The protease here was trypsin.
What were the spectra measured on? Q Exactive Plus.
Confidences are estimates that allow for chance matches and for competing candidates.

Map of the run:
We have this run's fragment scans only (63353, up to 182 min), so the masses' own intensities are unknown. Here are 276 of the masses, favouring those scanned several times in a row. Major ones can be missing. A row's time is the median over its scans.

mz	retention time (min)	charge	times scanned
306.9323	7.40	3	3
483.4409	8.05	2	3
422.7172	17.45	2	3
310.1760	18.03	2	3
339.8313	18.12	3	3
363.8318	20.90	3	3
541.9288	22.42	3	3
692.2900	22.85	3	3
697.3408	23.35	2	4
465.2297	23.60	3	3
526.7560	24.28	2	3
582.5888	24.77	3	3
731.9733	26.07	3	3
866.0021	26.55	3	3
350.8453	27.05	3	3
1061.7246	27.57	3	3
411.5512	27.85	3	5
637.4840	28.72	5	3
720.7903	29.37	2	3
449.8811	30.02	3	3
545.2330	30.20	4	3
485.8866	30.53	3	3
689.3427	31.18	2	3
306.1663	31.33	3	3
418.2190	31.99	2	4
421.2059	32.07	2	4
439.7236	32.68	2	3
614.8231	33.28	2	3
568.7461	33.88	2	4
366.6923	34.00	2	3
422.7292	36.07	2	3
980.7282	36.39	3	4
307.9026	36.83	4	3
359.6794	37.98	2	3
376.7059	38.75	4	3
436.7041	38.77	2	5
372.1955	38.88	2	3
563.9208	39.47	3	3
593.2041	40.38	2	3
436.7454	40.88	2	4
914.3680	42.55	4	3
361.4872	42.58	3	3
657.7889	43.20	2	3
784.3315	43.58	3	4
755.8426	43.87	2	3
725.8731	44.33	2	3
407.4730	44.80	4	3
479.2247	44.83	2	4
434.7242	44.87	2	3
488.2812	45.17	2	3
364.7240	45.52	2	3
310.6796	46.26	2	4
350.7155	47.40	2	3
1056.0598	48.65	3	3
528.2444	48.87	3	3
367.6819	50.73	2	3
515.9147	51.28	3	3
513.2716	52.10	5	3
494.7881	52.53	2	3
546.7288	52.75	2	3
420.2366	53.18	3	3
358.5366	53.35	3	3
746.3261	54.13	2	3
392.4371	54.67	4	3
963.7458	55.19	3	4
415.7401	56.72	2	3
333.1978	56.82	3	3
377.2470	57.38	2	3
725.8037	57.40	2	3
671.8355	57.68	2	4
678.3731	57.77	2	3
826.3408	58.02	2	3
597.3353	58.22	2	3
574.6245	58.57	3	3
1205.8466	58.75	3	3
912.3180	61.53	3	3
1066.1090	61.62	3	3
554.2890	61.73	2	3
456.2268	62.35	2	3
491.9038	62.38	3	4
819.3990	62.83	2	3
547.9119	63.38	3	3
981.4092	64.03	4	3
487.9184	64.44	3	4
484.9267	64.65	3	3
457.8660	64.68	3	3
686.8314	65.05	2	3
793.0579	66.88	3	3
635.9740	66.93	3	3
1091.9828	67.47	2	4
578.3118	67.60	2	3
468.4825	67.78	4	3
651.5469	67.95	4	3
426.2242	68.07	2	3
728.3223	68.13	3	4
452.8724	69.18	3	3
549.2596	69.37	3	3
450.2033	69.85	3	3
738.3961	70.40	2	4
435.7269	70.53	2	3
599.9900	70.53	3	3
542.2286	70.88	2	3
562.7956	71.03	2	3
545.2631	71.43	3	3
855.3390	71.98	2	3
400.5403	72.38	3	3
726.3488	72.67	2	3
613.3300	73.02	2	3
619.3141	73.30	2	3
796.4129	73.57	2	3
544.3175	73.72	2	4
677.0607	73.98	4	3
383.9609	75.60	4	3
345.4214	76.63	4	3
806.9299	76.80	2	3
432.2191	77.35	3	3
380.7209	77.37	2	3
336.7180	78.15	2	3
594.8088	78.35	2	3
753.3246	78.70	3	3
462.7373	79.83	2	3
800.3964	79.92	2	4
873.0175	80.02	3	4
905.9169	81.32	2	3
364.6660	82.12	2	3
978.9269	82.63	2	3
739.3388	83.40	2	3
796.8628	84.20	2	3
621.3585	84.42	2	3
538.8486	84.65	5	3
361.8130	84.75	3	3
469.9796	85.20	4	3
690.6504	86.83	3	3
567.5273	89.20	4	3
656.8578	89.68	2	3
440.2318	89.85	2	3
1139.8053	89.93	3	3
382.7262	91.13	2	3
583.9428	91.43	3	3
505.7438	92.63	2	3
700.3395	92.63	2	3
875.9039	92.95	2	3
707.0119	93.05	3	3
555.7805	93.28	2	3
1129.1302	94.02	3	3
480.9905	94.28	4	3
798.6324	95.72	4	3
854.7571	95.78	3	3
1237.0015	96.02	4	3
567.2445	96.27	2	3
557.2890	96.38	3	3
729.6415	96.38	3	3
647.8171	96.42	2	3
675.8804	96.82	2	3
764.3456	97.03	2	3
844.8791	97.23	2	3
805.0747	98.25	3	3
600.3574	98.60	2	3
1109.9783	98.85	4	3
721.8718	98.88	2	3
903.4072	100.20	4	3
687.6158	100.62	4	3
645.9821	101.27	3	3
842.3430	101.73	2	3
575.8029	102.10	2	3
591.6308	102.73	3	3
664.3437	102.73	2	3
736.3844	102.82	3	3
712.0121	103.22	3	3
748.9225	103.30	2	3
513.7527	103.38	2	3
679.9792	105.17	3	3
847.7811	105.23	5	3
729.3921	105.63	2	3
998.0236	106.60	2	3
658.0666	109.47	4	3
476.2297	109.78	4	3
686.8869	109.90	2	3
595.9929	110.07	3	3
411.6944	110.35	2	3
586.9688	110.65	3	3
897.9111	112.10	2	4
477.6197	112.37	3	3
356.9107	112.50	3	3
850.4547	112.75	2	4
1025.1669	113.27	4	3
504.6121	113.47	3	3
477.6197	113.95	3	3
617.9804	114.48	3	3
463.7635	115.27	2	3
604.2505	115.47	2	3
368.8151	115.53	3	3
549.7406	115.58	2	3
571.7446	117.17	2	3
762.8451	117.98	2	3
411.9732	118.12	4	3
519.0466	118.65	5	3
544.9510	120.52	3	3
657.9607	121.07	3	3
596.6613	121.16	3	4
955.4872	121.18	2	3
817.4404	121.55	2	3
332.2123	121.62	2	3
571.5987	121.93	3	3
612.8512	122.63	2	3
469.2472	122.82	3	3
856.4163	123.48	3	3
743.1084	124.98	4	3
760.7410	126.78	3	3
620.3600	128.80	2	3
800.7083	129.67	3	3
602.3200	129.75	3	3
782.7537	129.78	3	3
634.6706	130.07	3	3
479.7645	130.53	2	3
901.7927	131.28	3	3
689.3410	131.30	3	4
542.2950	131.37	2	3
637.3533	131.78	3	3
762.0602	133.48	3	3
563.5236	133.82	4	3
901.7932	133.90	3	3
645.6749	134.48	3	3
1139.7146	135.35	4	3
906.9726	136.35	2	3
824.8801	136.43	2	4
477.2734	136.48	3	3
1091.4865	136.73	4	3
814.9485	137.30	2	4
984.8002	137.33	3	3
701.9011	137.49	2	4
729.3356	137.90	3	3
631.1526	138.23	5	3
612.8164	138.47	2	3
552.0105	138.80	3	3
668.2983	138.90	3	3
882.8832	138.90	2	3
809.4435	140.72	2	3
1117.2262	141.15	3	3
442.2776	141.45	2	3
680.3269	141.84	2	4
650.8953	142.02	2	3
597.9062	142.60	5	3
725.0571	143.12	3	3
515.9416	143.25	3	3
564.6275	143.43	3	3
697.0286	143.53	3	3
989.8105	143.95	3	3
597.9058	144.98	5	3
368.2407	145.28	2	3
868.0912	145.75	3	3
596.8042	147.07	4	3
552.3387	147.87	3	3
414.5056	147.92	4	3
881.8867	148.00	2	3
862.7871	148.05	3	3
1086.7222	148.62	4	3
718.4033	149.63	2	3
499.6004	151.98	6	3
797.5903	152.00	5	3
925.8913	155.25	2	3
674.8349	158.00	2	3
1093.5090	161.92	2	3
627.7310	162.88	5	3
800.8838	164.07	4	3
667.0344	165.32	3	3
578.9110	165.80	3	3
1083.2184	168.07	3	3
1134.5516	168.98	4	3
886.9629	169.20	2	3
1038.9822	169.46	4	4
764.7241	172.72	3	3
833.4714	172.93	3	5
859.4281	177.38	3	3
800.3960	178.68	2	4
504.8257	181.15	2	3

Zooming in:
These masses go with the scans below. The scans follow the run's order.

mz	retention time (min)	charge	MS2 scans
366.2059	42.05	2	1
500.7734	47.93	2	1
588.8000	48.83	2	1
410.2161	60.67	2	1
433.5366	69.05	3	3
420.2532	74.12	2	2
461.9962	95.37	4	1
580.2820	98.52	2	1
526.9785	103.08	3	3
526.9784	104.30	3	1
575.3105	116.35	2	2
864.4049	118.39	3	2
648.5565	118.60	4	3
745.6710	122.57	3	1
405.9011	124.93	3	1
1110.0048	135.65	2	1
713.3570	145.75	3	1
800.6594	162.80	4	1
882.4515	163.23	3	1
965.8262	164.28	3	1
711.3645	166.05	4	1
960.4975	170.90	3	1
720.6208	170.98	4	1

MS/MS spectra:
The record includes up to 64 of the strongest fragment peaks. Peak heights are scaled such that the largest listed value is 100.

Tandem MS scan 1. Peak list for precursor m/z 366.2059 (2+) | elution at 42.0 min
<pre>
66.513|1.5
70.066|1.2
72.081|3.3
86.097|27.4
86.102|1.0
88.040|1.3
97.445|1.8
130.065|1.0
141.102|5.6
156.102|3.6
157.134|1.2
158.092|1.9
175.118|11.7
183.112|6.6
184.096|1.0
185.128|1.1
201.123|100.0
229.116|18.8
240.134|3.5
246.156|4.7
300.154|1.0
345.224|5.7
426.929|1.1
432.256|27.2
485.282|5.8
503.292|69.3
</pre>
First choice: DLASVAR
Certainty: 95%
Ion assignments: y1 = 175.118 | y2 = 246.156 | y3 = 345.224 | y4 = 432.256 | y5 = 503.292 | b2 = 229.116 | b3 = 300.154 | y1-17 = 158.092 | y5-18 = 485.282 | a1 = 88.040 | a2 = 201.123 | internal-LA-28 = 157.134 | internal-LA = 185.128 | immonium V = 72.081 | immonium L/I = 86.097

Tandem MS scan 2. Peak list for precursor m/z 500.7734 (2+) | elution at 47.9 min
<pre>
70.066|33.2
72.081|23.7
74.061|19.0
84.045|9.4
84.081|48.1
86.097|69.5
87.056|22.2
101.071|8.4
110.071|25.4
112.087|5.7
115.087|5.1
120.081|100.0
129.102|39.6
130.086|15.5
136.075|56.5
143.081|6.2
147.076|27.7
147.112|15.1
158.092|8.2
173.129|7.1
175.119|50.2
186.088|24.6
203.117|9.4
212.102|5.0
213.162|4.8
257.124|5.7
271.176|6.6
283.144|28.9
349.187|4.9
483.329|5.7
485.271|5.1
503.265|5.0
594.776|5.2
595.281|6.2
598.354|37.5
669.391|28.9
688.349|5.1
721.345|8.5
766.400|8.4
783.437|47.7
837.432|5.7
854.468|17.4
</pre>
First choice: KVADALANAAG
Certainty: 99%
Ion assignments: y2 = 147.076 | b5 = 485.271 | b6 = 598.354 | b7 = 669.391 | b8 = 783.437 | b9 = 854.468 | internal-ANA = 257.124 | immonium V = 72.081 | immonium K-17 = 84.081 | immonium L/I = 86.097 | immonium N = 87.056

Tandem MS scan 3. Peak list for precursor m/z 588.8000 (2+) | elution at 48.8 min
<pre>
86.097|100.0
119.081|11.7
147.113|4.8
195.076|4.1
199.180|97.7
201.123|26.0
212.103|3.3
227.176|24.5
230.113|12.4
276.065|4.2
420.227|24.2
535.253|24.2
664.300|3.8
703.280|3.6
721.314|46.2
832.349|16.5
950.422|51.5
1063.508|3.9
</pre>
First choice: LITQGEN(deam)C(cam)IK
Certainty: 99%
Ion assignments: y1 = 147.113 | y3 = 420.227 | y4 = 535.253 | y5 = 664.300 | y6 = 721.314 | y8 = 950.422 | y9 = 1063.508 | b2 = 227.176 | y7-17 = 832.349 | a2 = 199.180 | internal-TQ-18 = 212.103 | internal-TQ = 230.113 | internal-N(deam)C(cam) = 276.065 | immonium L/I = 86.097

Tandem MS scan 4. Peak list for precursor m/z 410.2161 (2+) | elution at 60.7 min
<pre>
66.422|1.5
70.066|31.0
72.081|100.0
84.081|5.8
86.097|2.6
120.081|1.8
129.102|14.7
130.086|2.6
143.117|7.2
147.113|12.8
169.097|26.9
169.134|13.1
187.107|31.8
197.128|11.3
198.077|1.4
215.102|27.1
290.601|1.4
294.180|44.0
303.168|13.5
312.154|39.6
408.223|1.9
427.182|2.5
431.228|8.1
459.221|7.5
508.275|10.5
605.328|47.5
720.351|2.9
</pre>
First choice: no reliable match

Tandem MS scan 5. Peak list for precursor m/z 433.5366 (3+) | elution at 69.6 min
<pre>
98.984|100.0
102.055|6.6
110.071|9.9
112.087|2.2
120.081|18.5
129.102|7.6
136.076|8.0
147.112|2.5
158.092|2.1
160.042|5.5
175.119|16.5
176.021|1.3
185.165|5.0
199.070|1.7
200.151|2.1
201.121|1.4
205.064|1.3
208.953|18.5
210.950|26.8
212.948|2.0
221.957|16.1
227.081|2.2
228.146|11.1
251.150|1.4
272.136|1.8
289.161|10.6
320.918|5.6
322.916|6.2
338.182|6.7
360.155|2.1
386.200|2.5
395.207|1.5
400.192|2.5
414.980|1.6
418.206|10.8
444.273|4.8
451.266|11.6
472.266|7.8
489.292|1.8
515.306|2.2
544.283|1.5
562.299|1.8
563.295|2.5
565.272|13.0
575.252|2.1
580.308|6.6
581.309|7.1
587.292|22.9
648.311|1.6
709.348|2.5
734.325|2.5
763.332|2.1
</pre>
First choice: RAPFDM(ox)FENR
Certainty: 99%
Ion assignments: y1 = 175.119 | y2 = 289.161 | y3 = 418.206 | y4 = 565.272 | b2 = 228.146 | b4 = 472.266 | b5 = 587.292 | b6 = 734.325 | y1-17 = 158.092 | y2-17 = 272.136 | y3-18 = 400.192 | y5-64 = 648.311 | y6-64 = 763.332 | a2 = 200.151 | a4 = 444.273 | internal-PFD = 360.155 | immonium E = 102.055 | immonium R-17 = 112.087 | immonium F = 120.081

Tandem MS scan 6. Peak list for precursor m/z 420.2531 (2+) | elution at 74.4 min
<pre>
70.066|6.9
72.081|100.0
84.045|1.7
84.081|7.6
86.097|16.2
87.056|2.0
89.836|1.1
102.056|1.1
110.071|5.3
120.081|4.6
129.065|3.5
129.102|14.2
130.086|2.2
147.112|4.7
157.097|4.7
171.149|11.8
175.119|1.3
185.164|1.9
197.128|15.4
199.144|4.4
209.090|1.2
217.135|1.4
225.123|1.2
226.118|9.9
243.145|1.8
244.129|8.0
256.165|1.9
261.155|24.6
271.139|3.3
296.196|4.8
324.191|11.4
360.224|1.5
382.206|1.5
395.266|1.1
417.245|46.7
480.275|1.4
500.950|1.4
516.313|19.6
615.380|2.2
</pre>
First choice: (pyro)-QIVVGVNK
Certainty: 99%
Ion assignments: y1 = 147.112 | y2 = 261.155 | y3 = 360.224 | y4 = 417.245 | y5 = 516.313 | y6 = 615.380 | b2 = 225.123 | b3 = 324.191 | b5 = 480.275 | y1-18 = 129.102 | y1-17 = 130.086 | y2-18 = 243.145 | y2-17 = 244.129 | a1 = 84.045 | a2 = 197.128 | a3 = 296.196 | internal-VG = 157.097 | internal-VV-28 = 171.149 | internal-VV = 199.144 | internal-VVG = 256.165 | internal-GVN = 271.139 | immonium V = 72.081 | immonium K-17 = 84.081 | immonium L/I = 86.097 | immonium N = 87.056

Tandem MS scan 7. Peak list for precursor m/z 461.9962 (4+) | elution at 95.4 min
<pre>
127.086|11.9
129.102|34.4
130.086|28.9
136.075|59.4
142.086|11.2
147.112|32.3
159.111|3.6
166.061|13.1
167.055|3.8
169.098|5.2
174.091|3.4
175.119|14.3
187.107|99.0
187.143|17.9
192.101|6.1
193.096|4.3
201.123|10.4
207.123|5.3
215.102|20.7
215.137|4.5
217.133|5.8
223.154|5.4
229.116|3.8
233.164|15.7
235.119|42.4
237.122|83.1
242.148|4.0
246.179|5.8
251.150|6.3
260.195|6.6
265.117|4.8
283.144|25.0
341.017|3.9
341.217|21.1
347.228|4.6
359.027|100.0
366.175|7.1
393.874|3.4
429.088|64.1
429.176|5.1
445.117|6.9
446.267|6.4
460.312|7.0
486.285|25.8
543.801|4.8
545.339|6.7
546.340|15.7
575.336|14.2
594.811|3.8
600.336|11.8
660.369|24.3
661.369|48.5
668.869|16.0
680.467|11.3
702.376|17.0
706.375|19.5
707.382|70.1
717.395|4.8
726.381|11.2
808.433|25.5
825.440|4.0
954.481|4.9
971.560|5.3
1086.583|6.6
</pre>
First choice: TYFPHLDLRPGSSQVK
Certainty: 99%
Ion assignments: y1 = 147.112 | y2 = 246.179 | y7 = 702.376 | y9 = 971.560 | y9^2+ = 486.285 | y10 = 1086.583 | y10^2+ = 543.801 | y11^2+ = 600.336 | y12^2+ = 668.869 | y13^2+ = 717.395 | b2 = 265.117 | y1-18 = 129.102 | y1-17 = 130.086 | a2 = 237.122 | internal-HLD = 366.175 | immonium Y = 136.075

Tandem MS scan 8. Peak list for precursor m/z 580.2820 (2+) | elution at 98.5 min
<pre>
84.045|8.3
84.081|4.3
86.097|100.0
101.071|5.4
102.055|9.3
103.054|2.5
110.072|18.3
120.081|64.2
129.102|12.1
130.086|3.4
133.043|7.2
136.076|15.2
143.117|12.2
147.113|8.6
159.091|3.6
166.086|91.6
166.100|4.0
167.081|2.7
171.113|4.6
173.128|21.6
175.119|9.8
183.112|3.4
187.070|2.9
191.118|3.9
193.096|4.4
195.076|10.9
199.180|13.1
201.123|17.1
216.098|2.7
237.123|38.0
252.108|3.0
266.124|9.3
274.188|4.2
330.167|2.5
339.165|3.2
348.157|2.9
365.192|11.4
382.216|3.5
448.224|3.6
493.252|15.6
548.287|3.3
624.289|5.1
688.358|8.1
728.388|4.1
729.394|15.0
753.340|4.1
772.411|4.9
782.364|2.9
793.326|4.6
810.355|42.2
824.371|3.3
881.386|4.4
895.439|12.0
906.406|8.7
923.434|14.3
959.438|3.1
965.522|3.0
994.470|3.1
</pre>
First choice: LNHQMEGLAF
Certainty: 99%
Ion assignments: y1 = 166.086 | y2 = 237.123 | b3 = 365.192 | b4 = 493.252 | b5 = 624.289 | b6 = 753.340 | b7 = 810.355 | b8 = 923.434 | b9 = 994.470 | b7-17 = 793.326 | b8-17 = 906.406 | a7 = 782.364 | a8 = 895.439 | internal-GL-28 = 143.117 | internal-GL = 171.113 | internal-EG = 187.070 | internal-NH = 252.108 | internal-HQ = 266.124 | immonium E-18 = 84.045 | immonium L/I = 86.097 | immonium Q = 101.071 | immonium E = 102.055 | immonium H = 110.072 | immonium F = 120.081

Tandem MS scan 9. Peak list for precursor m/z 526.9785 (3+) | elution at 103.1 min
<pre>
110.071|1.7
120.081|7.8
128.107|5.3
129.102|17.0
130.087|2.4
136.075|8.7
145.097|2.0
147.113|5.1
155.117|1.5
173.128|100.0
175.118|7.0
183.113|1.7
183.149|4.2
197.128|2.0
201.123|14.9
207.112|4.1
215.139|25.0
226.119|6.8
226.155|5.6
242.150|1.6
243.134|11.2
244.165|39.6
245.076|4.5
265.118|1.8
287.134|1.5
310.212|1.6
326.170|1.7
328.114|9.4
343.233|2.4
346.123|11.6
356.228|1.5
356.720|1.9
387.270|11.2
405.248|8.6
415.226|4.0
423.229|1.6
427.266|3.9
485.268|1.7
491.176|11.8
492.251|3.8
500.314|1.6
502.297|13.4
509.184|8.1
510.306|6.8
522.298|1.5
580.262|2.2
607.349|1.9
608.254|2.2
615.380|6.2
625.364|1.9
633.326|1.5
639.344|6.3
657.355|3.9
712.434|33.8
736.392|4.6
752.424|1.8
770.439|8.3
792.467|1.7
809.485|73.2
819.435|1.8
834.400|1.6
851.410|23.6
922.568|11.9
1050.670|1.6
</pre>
First choice: LETANKLPPIDLVR
Certainty: 99%
Ion assignments: y1 = 175.118 | y3 = 387.270 | y4 = 502.297 | y5 = 615.380 | y6 = 712.434 | y6^2+ = 356.720 | y7 = 809.485 | y7^2+ = 405.248 | y8 = 922.568 | y9 = 1050.670 | b2 = 243.134 | b6 = 657.355 | b7 = 770.439 | y4-17 = 485.268 | y7-17 = 792.467 | b3-18 = 326.170 | b6-18 = 639.344 | b7-18 = 752.424 | a2 = 215.139 | internal-TAN = 287.134 | internal-NKL = 356.228 | internal-TANK = 415.226 | internal-ANKL = 427.266

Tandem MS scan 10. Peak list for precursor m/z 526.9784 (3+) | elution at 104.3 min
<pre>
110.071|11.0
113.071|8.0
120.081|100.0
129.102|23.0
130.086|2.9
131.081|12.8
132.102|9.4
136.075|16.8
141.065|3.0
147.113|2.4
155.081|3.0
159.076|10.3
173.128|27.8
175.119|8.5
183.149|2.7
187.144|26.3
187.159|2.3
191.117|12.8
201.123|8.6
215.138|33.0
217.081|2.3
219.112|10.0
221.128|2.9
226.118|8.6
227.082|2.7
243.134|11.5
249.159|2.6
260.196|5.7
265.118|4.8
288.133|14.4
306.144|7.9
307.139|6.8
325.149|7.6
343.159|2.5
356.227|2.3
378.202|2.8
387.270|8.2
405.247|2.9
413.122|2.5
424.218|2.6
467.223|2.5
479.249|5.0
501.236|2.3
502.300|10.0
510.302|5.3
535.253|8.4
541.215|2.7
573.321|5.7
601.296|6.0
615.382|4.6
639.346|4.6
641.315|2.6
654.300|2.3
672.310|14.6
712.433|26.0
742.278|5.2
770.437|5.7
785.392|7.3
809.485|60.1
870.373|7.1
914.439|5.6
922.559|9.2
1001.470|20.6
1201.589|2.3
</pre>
Same precursor as scan 9. Shared peaks include scan 9's b7, y1, y3, y4, y5, y6, y7 and y7^2+.
First choice: LETANKLPPIDLVR
Certainty: 99%
Ion assignments: y1 = 175.119 | y3 = 387.270 | y4 = 502.300 | y5 = 615.382 | y6 = 712.433 | y7 = 809.485 | y7^2+ = 405.247 | b2 = 243.134 | b7 = 770.437 | b6-18 = 639.346 | a2 = 215.138 | internal-NKL = 356.227

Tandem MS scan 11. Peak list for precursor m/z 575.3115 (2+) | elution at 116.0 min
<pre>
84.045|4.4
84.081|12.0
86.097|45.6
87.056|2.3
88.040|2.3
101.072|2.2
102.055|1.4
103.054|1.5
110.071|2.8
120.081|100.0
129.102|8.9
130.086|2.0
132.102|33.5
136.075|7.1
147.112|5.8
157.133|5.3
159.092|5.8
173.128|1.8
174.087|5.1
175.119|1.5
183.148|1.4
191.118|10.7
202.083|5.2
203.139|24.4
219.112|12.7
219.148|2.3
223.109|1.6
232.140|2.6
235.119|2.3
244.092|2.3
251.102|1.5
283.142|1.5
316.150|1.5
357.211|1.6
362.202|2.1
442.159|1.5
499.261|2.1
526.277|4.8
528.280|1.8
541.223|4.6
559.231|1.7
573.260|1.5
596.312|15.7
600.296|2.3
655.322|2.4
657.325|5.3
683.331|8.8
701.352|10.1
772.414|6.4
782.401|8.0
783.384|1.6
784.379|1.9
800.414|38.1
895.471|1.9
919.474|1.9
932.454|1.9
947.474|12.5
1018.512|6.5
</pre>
First choice: KLDQDTVFAL
Certainty: 99%
Ion assignments: y1 = 132.102 | y2 = 203.139 | b3 = 357.211 | b5 = 600.296 | b6 = 701.352 | b7 = 800.414 | b8 = 947.474 | b9 = 1018.512 | b6-18 = 683.331 | b7-18 = 782.401 | b7-17 = 783.384 | a7 = 772.414 | internal-FA-28 = 191.118 | internal-FA = 219.112 | internal-DQ = 244.092 | internal-DTV = 316.150 | immonium Q-17 = 84.045 | immonium K-17 = 84.081 | immonium L/I = 86.097 | immonium D = 88.040 | immonium Q = 101.072 | immonium F = 120.081

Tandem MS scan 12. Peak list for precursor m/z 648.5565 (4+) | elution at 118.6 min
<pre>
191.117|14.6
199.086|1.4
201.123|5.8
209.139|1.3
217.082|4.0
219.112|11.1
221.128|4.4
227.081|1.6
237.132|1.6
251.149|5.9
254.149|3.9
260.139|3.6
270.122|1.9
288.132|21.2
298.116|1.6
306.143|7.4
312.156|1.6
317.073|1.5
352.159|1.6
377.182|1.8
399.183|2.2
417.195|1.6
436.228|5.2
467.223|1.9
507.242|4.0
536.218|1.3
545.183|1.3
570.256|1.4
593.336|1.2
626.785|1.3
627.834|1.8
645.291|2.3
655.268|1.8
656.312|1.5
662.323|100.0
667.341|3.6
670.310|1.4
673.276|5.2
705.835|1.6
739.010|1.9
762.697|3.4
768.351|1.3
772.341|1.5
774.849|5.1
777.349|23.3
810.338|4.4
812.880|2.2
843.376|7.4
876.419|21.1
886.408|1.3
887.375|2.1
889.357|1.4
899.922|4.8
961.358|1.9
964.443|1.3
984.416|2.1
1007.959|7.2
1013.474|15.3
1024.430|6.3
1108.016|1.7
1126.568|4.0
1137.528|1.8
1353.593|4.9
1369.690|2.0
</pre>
First choice: GTFASLSELHC(triox)DRLHVDPENFR
Certainty: 85%
Ion assignments: y3 = 436.228 | y5 = 662.323 | y6 = 777.349 | y7 = 876.419 | y8 = 1013.474 | y8^2+ = 507.242 | y9 = 1126.568 | y12^2+ = 774.849 | y13^2+ = 843.376 | y14^2+ = 899.922 | y15^2+ = 964.443 | y16^2+ = 1007.959 | y18^2+ = 1108.016 | y18^3+ = 739.010 | y19^3+ = 762.697 | b3 = 306.143 | b4 = 377.182 | b12^2+ = 655.268 | y5-17 = 645.291 | b3-18 = 288.132 | internal-FA-28 = 191.117 | internal-SL = 201.123 | internal-HV-28 = 209.139 | internal-SE = 217.082 | internal-FA = 219.112 | internal-HV = 237.132 | internal-LH = 251.149 | internal-VDP = 312.156 | internal-HVD = 352.159 | internal-SLSE = 417.195 | internal-SELH = 467.223

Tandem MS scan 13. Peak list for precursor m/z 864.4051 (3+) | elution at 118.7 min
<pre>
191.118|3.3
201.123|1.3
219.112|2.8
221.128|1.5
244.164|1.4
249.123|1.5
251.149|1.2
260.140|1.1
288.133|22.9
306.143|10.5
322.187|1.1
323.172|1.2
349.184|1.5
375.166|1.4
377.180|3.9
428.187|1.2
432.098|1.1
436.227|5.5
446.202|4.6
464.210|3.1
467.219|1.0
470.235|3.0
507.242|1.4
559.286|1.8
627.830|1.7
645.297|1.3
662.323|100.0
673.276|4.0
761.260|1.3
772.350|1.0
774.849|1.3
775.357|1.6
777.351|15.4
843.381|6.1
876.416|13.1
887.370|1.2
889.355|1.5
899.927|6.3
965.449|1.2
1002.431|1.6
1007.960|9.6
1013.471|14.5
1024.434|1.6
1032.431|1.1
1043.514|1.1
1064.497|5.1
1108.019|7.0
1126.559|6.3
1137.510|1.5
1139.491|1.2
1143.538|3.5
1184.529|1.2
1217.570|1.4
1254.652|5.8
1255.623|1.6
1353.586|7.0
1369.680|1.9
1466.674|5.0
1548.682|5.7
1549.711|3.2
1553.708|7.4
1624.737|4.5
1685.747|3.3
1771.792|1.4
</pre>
Same neutral mass as scan 12, at another charge and at about the same time. Recurring here: scan 12's y8, y8^2+, y9, y12^2+, y13^2+, y14^2+, y16^2+ and y18^2+.
First choice: GTFASLSELHC(triox)DRLHVDPENFR
Certainty: 85%
Ion assignments: y2 = 322.187 | y3 = 436.227 | y5 = 662.323 | y6 = 777.351 | y7 = 876.416 | y8 = 1013.471 | y8^2+ = 507.242 | y9 = 1126.559 | y12 = 1548.682 | y12^2+ = 774.849 | y13 = 1685.747 | y13^2+ = 843.381 | y14^2+ = 899.927 | y16^2+ = 1007.960 | y17^2+ = 1064.497 | y18^2+ = 1108.019 | y19^2+ = 1143.538 | b3 = 306.143 | b4 = 377.180 | b5 = 464.210 | b10 = 1043.514 | b17^2+ = 965.449 | y5-17 = 645.297 | b3-18 = 288.133 | b5-18 = 446.202 | b6-18 = 559.286 | b8-18 = 775.357 | a4 = 349.184 | internal-FA-28 = 191.118 | internal-SL = 201.123 | internal-FA = 219.112 | internal-TF-28 = 221.128 | internal-TF = 249.123 | internal-LH = 251.149

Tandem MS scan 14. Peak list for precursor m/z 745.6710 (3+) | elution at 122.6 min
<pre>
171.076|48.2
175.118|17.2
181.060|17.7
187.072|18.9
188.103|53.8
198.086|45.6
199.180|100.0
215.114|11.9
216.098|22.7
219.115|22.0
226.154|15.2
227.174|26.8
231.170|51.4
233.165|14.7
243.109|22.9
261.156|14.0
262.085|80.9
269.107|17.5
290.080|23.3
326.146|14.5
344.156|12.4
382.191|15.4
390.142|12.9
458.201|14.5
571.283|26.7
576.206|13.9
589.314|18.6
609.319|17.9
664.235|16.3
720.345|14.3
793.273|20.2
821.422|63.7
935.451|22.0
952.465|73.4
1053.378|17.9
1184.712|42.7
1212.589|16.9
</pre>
First choice: NTQNLLHMPYGC(cam)GEQNM(ox)VL
Certainty: 90%
Ion assignments: y2 = 231.170 | b2 = 216.098 | b3 = 344.156 | b4 = 458.201 | b5 = 571.283 | b7 = 821.422 | b8 = 952.465 | b10 = 1212.589 | b2-18 = 198.086 | b3-18 = 326.146 | a2 = 188.103 | internal-LHM = 382.191 | internal-QNM(ox) = 390.142 | internal-PYGC(cam)GE = 664.235

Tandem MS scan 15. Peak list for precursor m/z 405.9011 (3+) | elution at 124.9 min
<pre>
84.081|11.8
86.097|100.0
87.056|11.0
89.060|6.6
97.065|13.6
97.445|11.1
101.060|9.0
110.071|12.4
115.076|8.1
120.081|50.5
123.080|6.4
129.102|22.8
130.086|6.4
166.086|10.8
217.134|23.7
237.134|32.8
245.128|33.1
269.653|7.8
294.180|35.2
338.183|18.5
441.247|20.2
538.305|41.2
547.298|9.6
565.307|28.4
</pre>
First choice: VHTINLPFFK
Certainty: 99%
Ion assignments: y2 = 294.180 | y3 = 441.247 | y4 = 538.305 | y4^2+ = 269.653 | b2 = 237.134 | b3 = 338.183 | b5 = 565.307 | y1-18 = 129.102 | y1-17 = 130.086 | b4-18^2+ = 217.134 | b5-18 = 547.298 | internal-PF = 245.128 | immonium K-17 = 84.081 | immonium L/I = 86.097 | immonium N = 87.056 | immonium H = 110.071 | immonium F = 120.081

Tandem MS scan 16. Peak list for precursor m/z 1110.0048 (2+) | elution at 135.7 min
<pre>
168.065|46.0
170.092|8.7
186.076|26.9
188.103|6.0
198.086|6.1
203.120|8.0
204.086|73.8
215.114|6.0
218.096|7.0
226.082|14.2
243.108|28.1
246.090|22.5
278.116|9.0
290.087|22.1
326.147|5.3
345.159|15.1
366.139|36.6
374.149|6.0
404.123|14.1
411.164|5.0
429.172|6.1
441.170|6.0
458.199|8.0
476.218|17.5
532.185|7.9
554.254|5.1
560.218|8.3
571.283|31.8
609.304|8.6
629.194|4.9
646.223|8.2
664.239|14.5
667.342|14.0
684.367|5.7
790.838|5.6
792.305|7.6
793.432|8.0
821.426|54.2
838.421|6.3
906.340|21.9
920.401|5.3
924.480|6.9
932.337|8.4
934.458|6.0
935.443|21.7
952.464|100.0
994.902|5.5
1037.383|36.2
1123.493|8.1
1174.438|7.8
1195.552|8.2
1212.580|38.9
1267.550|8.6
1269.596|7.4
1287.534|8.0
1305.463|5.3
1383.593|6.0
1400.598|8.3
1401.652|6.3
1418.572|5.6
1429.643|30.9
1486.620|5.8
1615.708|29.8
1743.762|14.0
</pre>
Relative to scan 14, the neutral mass is about 16.00 Da lighter. Recurring here: scan 14's b4, b5, b7, b8 and b10.
First choice: NTQNLLHMPYGC(cam)GEQNMVL
Certainty: 98%
Ion assignments: y11 = 1267.550 | b4 = 458.199 | b5 = 571.283 | b6 = 684.367 | b7 = 821.426 | b8 = 952.464 | b10 = 1212.580 | b11 = 1269.596 | b12 = 1429.643 | b14 = 1615.708 | b15 = 1743.762 | b2-18 = 198.086 | b3-18 = 326.147 | b4-17 = 441.170 | b5-17 = 554.254 | b6-17 = 667.342 | b8-18 = 934.458 | b8-17 = 935.443 | b10-17 = 1195.552 | b16-18^2+ = 920.401 | a2 = 188.103 | a7 = 793.432 | internal-QN-28 = 215.114 | internal-NM-28 = 218.096 | internal-QN = 243.108 | internal-NM = 246.090 | internal-NMV = 345.159 | internal-QNM = 374.149 | internal-GC(cam)GE = 404.123 | internal-GEQN = 429.172 | internal-PYGC(cam)GE = 664.239

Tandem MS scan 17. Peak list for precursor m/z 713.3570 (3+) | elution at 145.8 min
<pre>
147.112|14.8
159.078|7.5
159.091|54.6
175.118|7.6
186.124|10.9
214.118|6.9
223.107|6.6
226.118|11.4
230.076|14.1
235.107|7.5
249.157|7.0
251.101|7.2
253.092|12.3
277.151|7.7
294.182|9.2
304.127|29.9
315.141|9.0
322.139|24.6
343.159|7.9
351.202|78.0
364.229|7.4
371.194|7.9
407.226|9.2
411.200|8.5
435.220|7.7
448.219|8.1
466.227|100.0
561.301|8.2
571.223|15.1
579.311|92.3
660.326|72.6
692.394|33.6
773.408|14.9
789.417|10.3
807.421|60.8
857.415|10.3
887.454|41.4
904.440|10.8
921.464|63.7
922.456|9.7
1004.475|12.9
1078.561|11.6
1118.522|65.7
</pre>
First choice: ASYLIHDGFNVNDILN(deam)GFK
Certainty: 99%
Ion assignments: y1 = 147.112 | y2 = 294.182 | y3 = 351.202 | y4 = 466.227 | y5 = 579.311 | y6 = 692.394 | y7 = 807.421 | y8 = 921.464 | b2 = 159.078 | b3 = 322.139 | b4 = 435.220 | b8 = 857.415 | b9 = 1004.475 | b10 = 1118.522 | y2-17 = 277.151 | y4-18 = 448.219 | y7-18 = 789.417 | y8-17 = 904.440 | b3-18 = 304.127 | a4 = 407.226 | internal-NV-28 = 186.124 | internal-NV = 214.118 | internal-SY-28 = 223.107 | internal-ND = 230.076 | internal-SY = 251.101 | internal-HD = 253.092 | internal-NDI = 343.159

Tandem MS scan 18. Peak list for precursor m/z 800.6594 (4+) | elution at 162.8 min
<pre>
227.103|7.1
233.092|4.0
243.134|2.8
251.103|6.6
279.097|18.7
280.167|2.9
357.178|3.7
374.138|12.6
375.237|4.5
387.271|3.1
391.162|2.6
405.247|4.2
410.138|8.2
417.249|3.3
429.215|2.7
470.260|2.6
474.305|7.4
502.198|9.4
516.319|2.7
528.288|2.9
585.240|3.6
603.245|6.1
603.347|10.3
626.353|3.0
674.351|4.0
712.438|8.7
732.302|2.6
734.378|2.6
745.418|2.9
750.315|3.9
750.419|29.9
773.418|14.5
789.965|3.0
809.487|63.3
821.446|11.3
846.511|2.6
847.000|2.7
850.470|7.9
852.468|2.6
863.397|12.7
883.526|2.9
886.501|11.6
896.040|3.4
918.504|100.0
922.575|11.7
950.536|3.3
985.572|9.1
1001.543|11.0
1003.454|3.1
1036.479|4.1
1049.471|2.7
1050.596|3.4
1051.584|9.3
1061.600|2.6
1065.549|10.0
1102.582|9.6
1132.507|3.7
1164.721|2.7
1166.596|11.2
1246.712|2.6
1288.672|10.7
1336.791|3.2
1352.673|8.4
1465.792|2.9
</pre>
First choice: VLVEQGFIVPEM(ox)QTFLWTM(ox)PAFEVSLR
Certainty: 99%
Ion assignments: y3 = 375.237 | y4 = 474.305 | y5 = 603.347 | y6 = 750.419 | y7 = 821.446 | y8 = 918.504 | y9 = 1065.549 | y10 = 1166.596 | y11 = 1352.673 | b6 = 626.353 | b7 = 773.418 | b8 = 886.501 | b9 = 985.572 | y9-64 = 1001.543 | y11-64 = 1288.672 | internal-PE = 227.103 | internal-VEQ = 357.178 | internal-PEM(ox) = 374.138 | internal-GFIV = 417.249 | internal-LVEQ = 470.260 | internal-PEM(ox)Q = 502.198 | internal-PEM(ox)QT = 603.245 | internal-PEM(ox)QTF = 750.315

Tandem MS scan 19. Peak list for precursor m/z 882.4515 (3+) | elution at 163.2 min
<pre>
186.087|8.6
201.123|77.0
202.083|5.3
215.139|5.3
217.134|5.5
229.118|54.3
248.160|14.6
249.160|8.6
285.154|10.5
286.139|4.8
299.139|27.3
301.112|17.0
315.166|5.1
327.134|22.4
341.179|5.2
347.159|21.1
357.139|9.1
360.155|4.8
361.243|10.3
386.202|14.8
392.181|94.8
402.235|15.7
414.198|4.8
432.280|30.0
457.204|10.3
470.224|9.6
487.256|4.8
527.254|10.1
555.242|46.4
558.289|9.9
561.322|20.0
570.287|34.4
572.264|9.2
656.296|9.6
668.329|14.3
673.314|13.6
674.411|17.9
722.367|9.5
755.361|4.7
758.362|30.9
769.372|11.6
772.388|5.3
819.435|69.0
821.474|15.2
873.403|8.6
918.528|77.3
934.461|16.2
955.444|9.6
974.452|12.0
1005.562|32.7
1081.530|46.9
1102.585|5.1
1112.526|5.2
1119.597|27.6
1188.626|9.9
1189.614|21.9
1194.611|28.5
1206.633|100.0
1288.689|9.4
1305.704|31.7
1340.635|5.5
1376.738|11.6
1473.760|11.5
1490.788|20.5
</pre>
First choice: DIYYITGESINAVSNSPFLEALTK
Certainty: 99%
Ion assignments: y2 = 248.160 | y3 = 361.243 | y4 = 432.280 | y5 = 561.322 | y6 = 674.411 | y7 = 821.474 | y8 = 918.528 | y9 = 1005.562 | y10 = 1119.597 | y11 = 1206.633 | y12 = 1305.704 | y13 = 1376.738 | y14 = 1490.788 | b2 = 229.118 | b3 = 392.181 | b4 = 555.242 | b5 = 668.329 | b6 = 769.372 | b8 = 955.444 | b12 = 1340.635 | y7-18^2+ = 402.235 | y10-17 = 1102.585 | y11-18 = 1188.626 | y11-17 = 1189.614 | y12-17 = 1288.689 | y14-17 = 1473.760 | a2 = 201.123 | internal-NA = 186.087 | internal-SN = 202.083 | internal-IT = 215.139 | internal-NAV = 285.154 | internal-YY-28 = 299.139 | internal-SIN = 315.166 | internal-YY = 327.134 | internal-SINA = 386.202 | internal-PFLE = 487.256 | internal-PFLEA = 558.289

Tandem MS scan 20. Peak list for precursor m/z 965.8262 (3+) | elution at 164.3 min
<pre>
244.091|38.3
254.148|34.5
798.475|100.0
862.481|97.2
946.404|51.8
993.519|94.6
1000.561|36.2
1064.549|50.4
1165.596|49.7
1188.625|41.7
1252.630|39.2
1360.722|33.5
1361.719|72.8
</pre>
First choice: DQATTSDNLFIAPVGISTAMGM(ox)ISLGLR
Certainty: 90%
Ion assignments: y8 = 862.481 | y9 = 993.519 | y10 = 1064.549 | y11 = 1165.596 | y12 = 1252.630 | b2 = 244.091 | b9 = 946.404 | y8-64 = 798.475 | y12-64 = 1188.625 | internal-PVG = 254.148

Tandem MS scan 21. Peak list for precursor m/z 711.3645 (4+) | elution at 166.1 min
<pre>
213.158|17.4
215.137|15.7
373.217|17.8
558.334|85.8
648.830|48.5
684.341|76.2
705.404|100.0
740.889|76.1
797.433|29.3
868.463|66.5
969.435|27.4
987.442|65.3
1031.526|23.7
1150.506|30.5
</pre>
First choice: APSAEVEMTAYVLLAYLTSESSRPTR
Certainty: 90%
Ion assignments: y3 = 373.217 | y11^2+ = 648.830 | y12^2+ = 684.341 | y13^2+ = 740.889 | y14^2+ = 797.433 | b10 = 987.442 | b11 = 1150.506 | b10-18 = 969.435 | internal-VL = 213.158 | internal-LT = 215.137

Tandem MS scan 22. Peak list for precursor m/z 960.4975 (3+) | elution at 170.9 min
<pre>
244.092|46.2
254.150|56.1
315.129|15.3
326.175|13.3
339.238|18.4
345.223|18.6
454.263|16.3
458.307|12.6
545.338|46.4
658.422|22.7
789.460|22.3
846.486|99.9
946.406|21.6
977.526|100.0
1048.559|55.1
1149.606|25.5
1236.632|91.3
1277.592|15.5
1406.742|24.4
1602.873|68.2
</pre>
Relative to scan 20, the neutral mass is about 15.99 Da lighter. The peaks in common include scan 20's b2 and b9. Shifted by that mass: that scan's y8 to 846.486, y9 to 977.526, y10 to 1048.559, y11 to 1149.606, y12 to 1236.632.
First choice: DQATTSDNLFIAPVGISTAMGMISLGLR
Certainty: 99%
Ion assignments: y3 = 345.223 | y4 = 458.307 | y5 = 545.338 | y6 = 658.422 | y7 = 789.460 | y8 = 846.486 | y9 = 977.526 | y10 = 1048.559 | y11 = 1149.606 | y12 = 1236.632 | y14 = 1406.742 | y16 = 1602.873 | b2 = 244.092 | b3 = 315.129 | b9 = 946.406 | b12 = 1277.592 | internal-PVG = 254.150 | internal-PVGIS = 454.263

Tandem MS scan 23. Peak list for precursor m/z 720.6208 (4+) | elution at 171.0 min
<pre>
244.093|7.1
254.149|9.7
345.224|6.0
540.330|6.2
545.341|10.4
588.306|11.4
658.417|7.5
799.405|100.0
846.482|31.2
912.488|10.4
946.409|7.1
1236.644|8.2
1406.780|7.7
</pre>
The same neutral mass as scan 22, at another charge and at about the same time. The peaks in common include scan 22's b2, b9, y3, y5, y6, y8 and y12.
First choice: DQATTSDNLFIAPVGISTAMGMISLGLR
Certainty: 90%
Ion assignments: y3 = 345.224 | y5 = 545.341 | y6 = 658.417 | y8 = 846.482 | y12 = 1236.644 | b2 = 244.093 | b9 = 946.409 | internal-PVG = 254.149

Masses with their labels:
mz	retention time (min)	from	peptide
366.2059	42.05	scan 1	DLASVAR
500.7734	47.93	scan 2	KVADALANAAG
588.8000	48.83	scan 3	LITQGEN(deam)C(cam)IK
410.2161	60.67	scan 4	no label
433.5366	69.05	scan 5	RAPFDM(ox)FENR
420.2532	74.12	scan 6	(pyro)-QIVVGVNK
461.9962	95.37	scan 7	TYFPHLDLRPGSSQVK
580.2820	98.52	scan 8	LNHQMEGLAF
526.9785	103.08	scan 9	LETANKLPPIDLVR
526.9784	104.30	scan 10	LETANKLPPIDLVR
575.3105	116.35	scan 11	KLDQDTVFAL
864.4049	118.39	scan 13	GTFASLSELHC(triox)DRLHVDPENFR
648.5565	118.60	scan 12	GTFASLSELHC(triox)DRLHVDPENFR
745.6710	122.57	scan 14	NTQNLLHMPYGC(cam)GEQNM(ox)VL
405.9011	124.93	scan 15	VHTINLPFFK
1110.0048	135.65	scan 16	NTQNLLHMPYGC(cam)GEQNMVL
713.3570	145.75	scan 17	ASYLIHDGFNVNDILN(deam)GFK
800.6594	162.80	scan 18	VLVEQGFIVPEM(ox)QTFLWTM(ox)PAFEVSLR
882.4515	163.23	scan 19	DIYYITGESINAVSNSPFLEALTK
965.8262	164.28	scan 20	DQATTSDNLFIAPVGISTAMGM(ox)ISLGLR
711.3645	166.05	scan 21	APSAEVEMTAYVLLAYLTSESSRPTR
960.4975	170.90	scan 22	DQATTSDNLFIAPVGISTAMGMISLGLR
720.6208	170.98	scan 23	DQATTSDNLFIAPVGISTAMGMISLGLR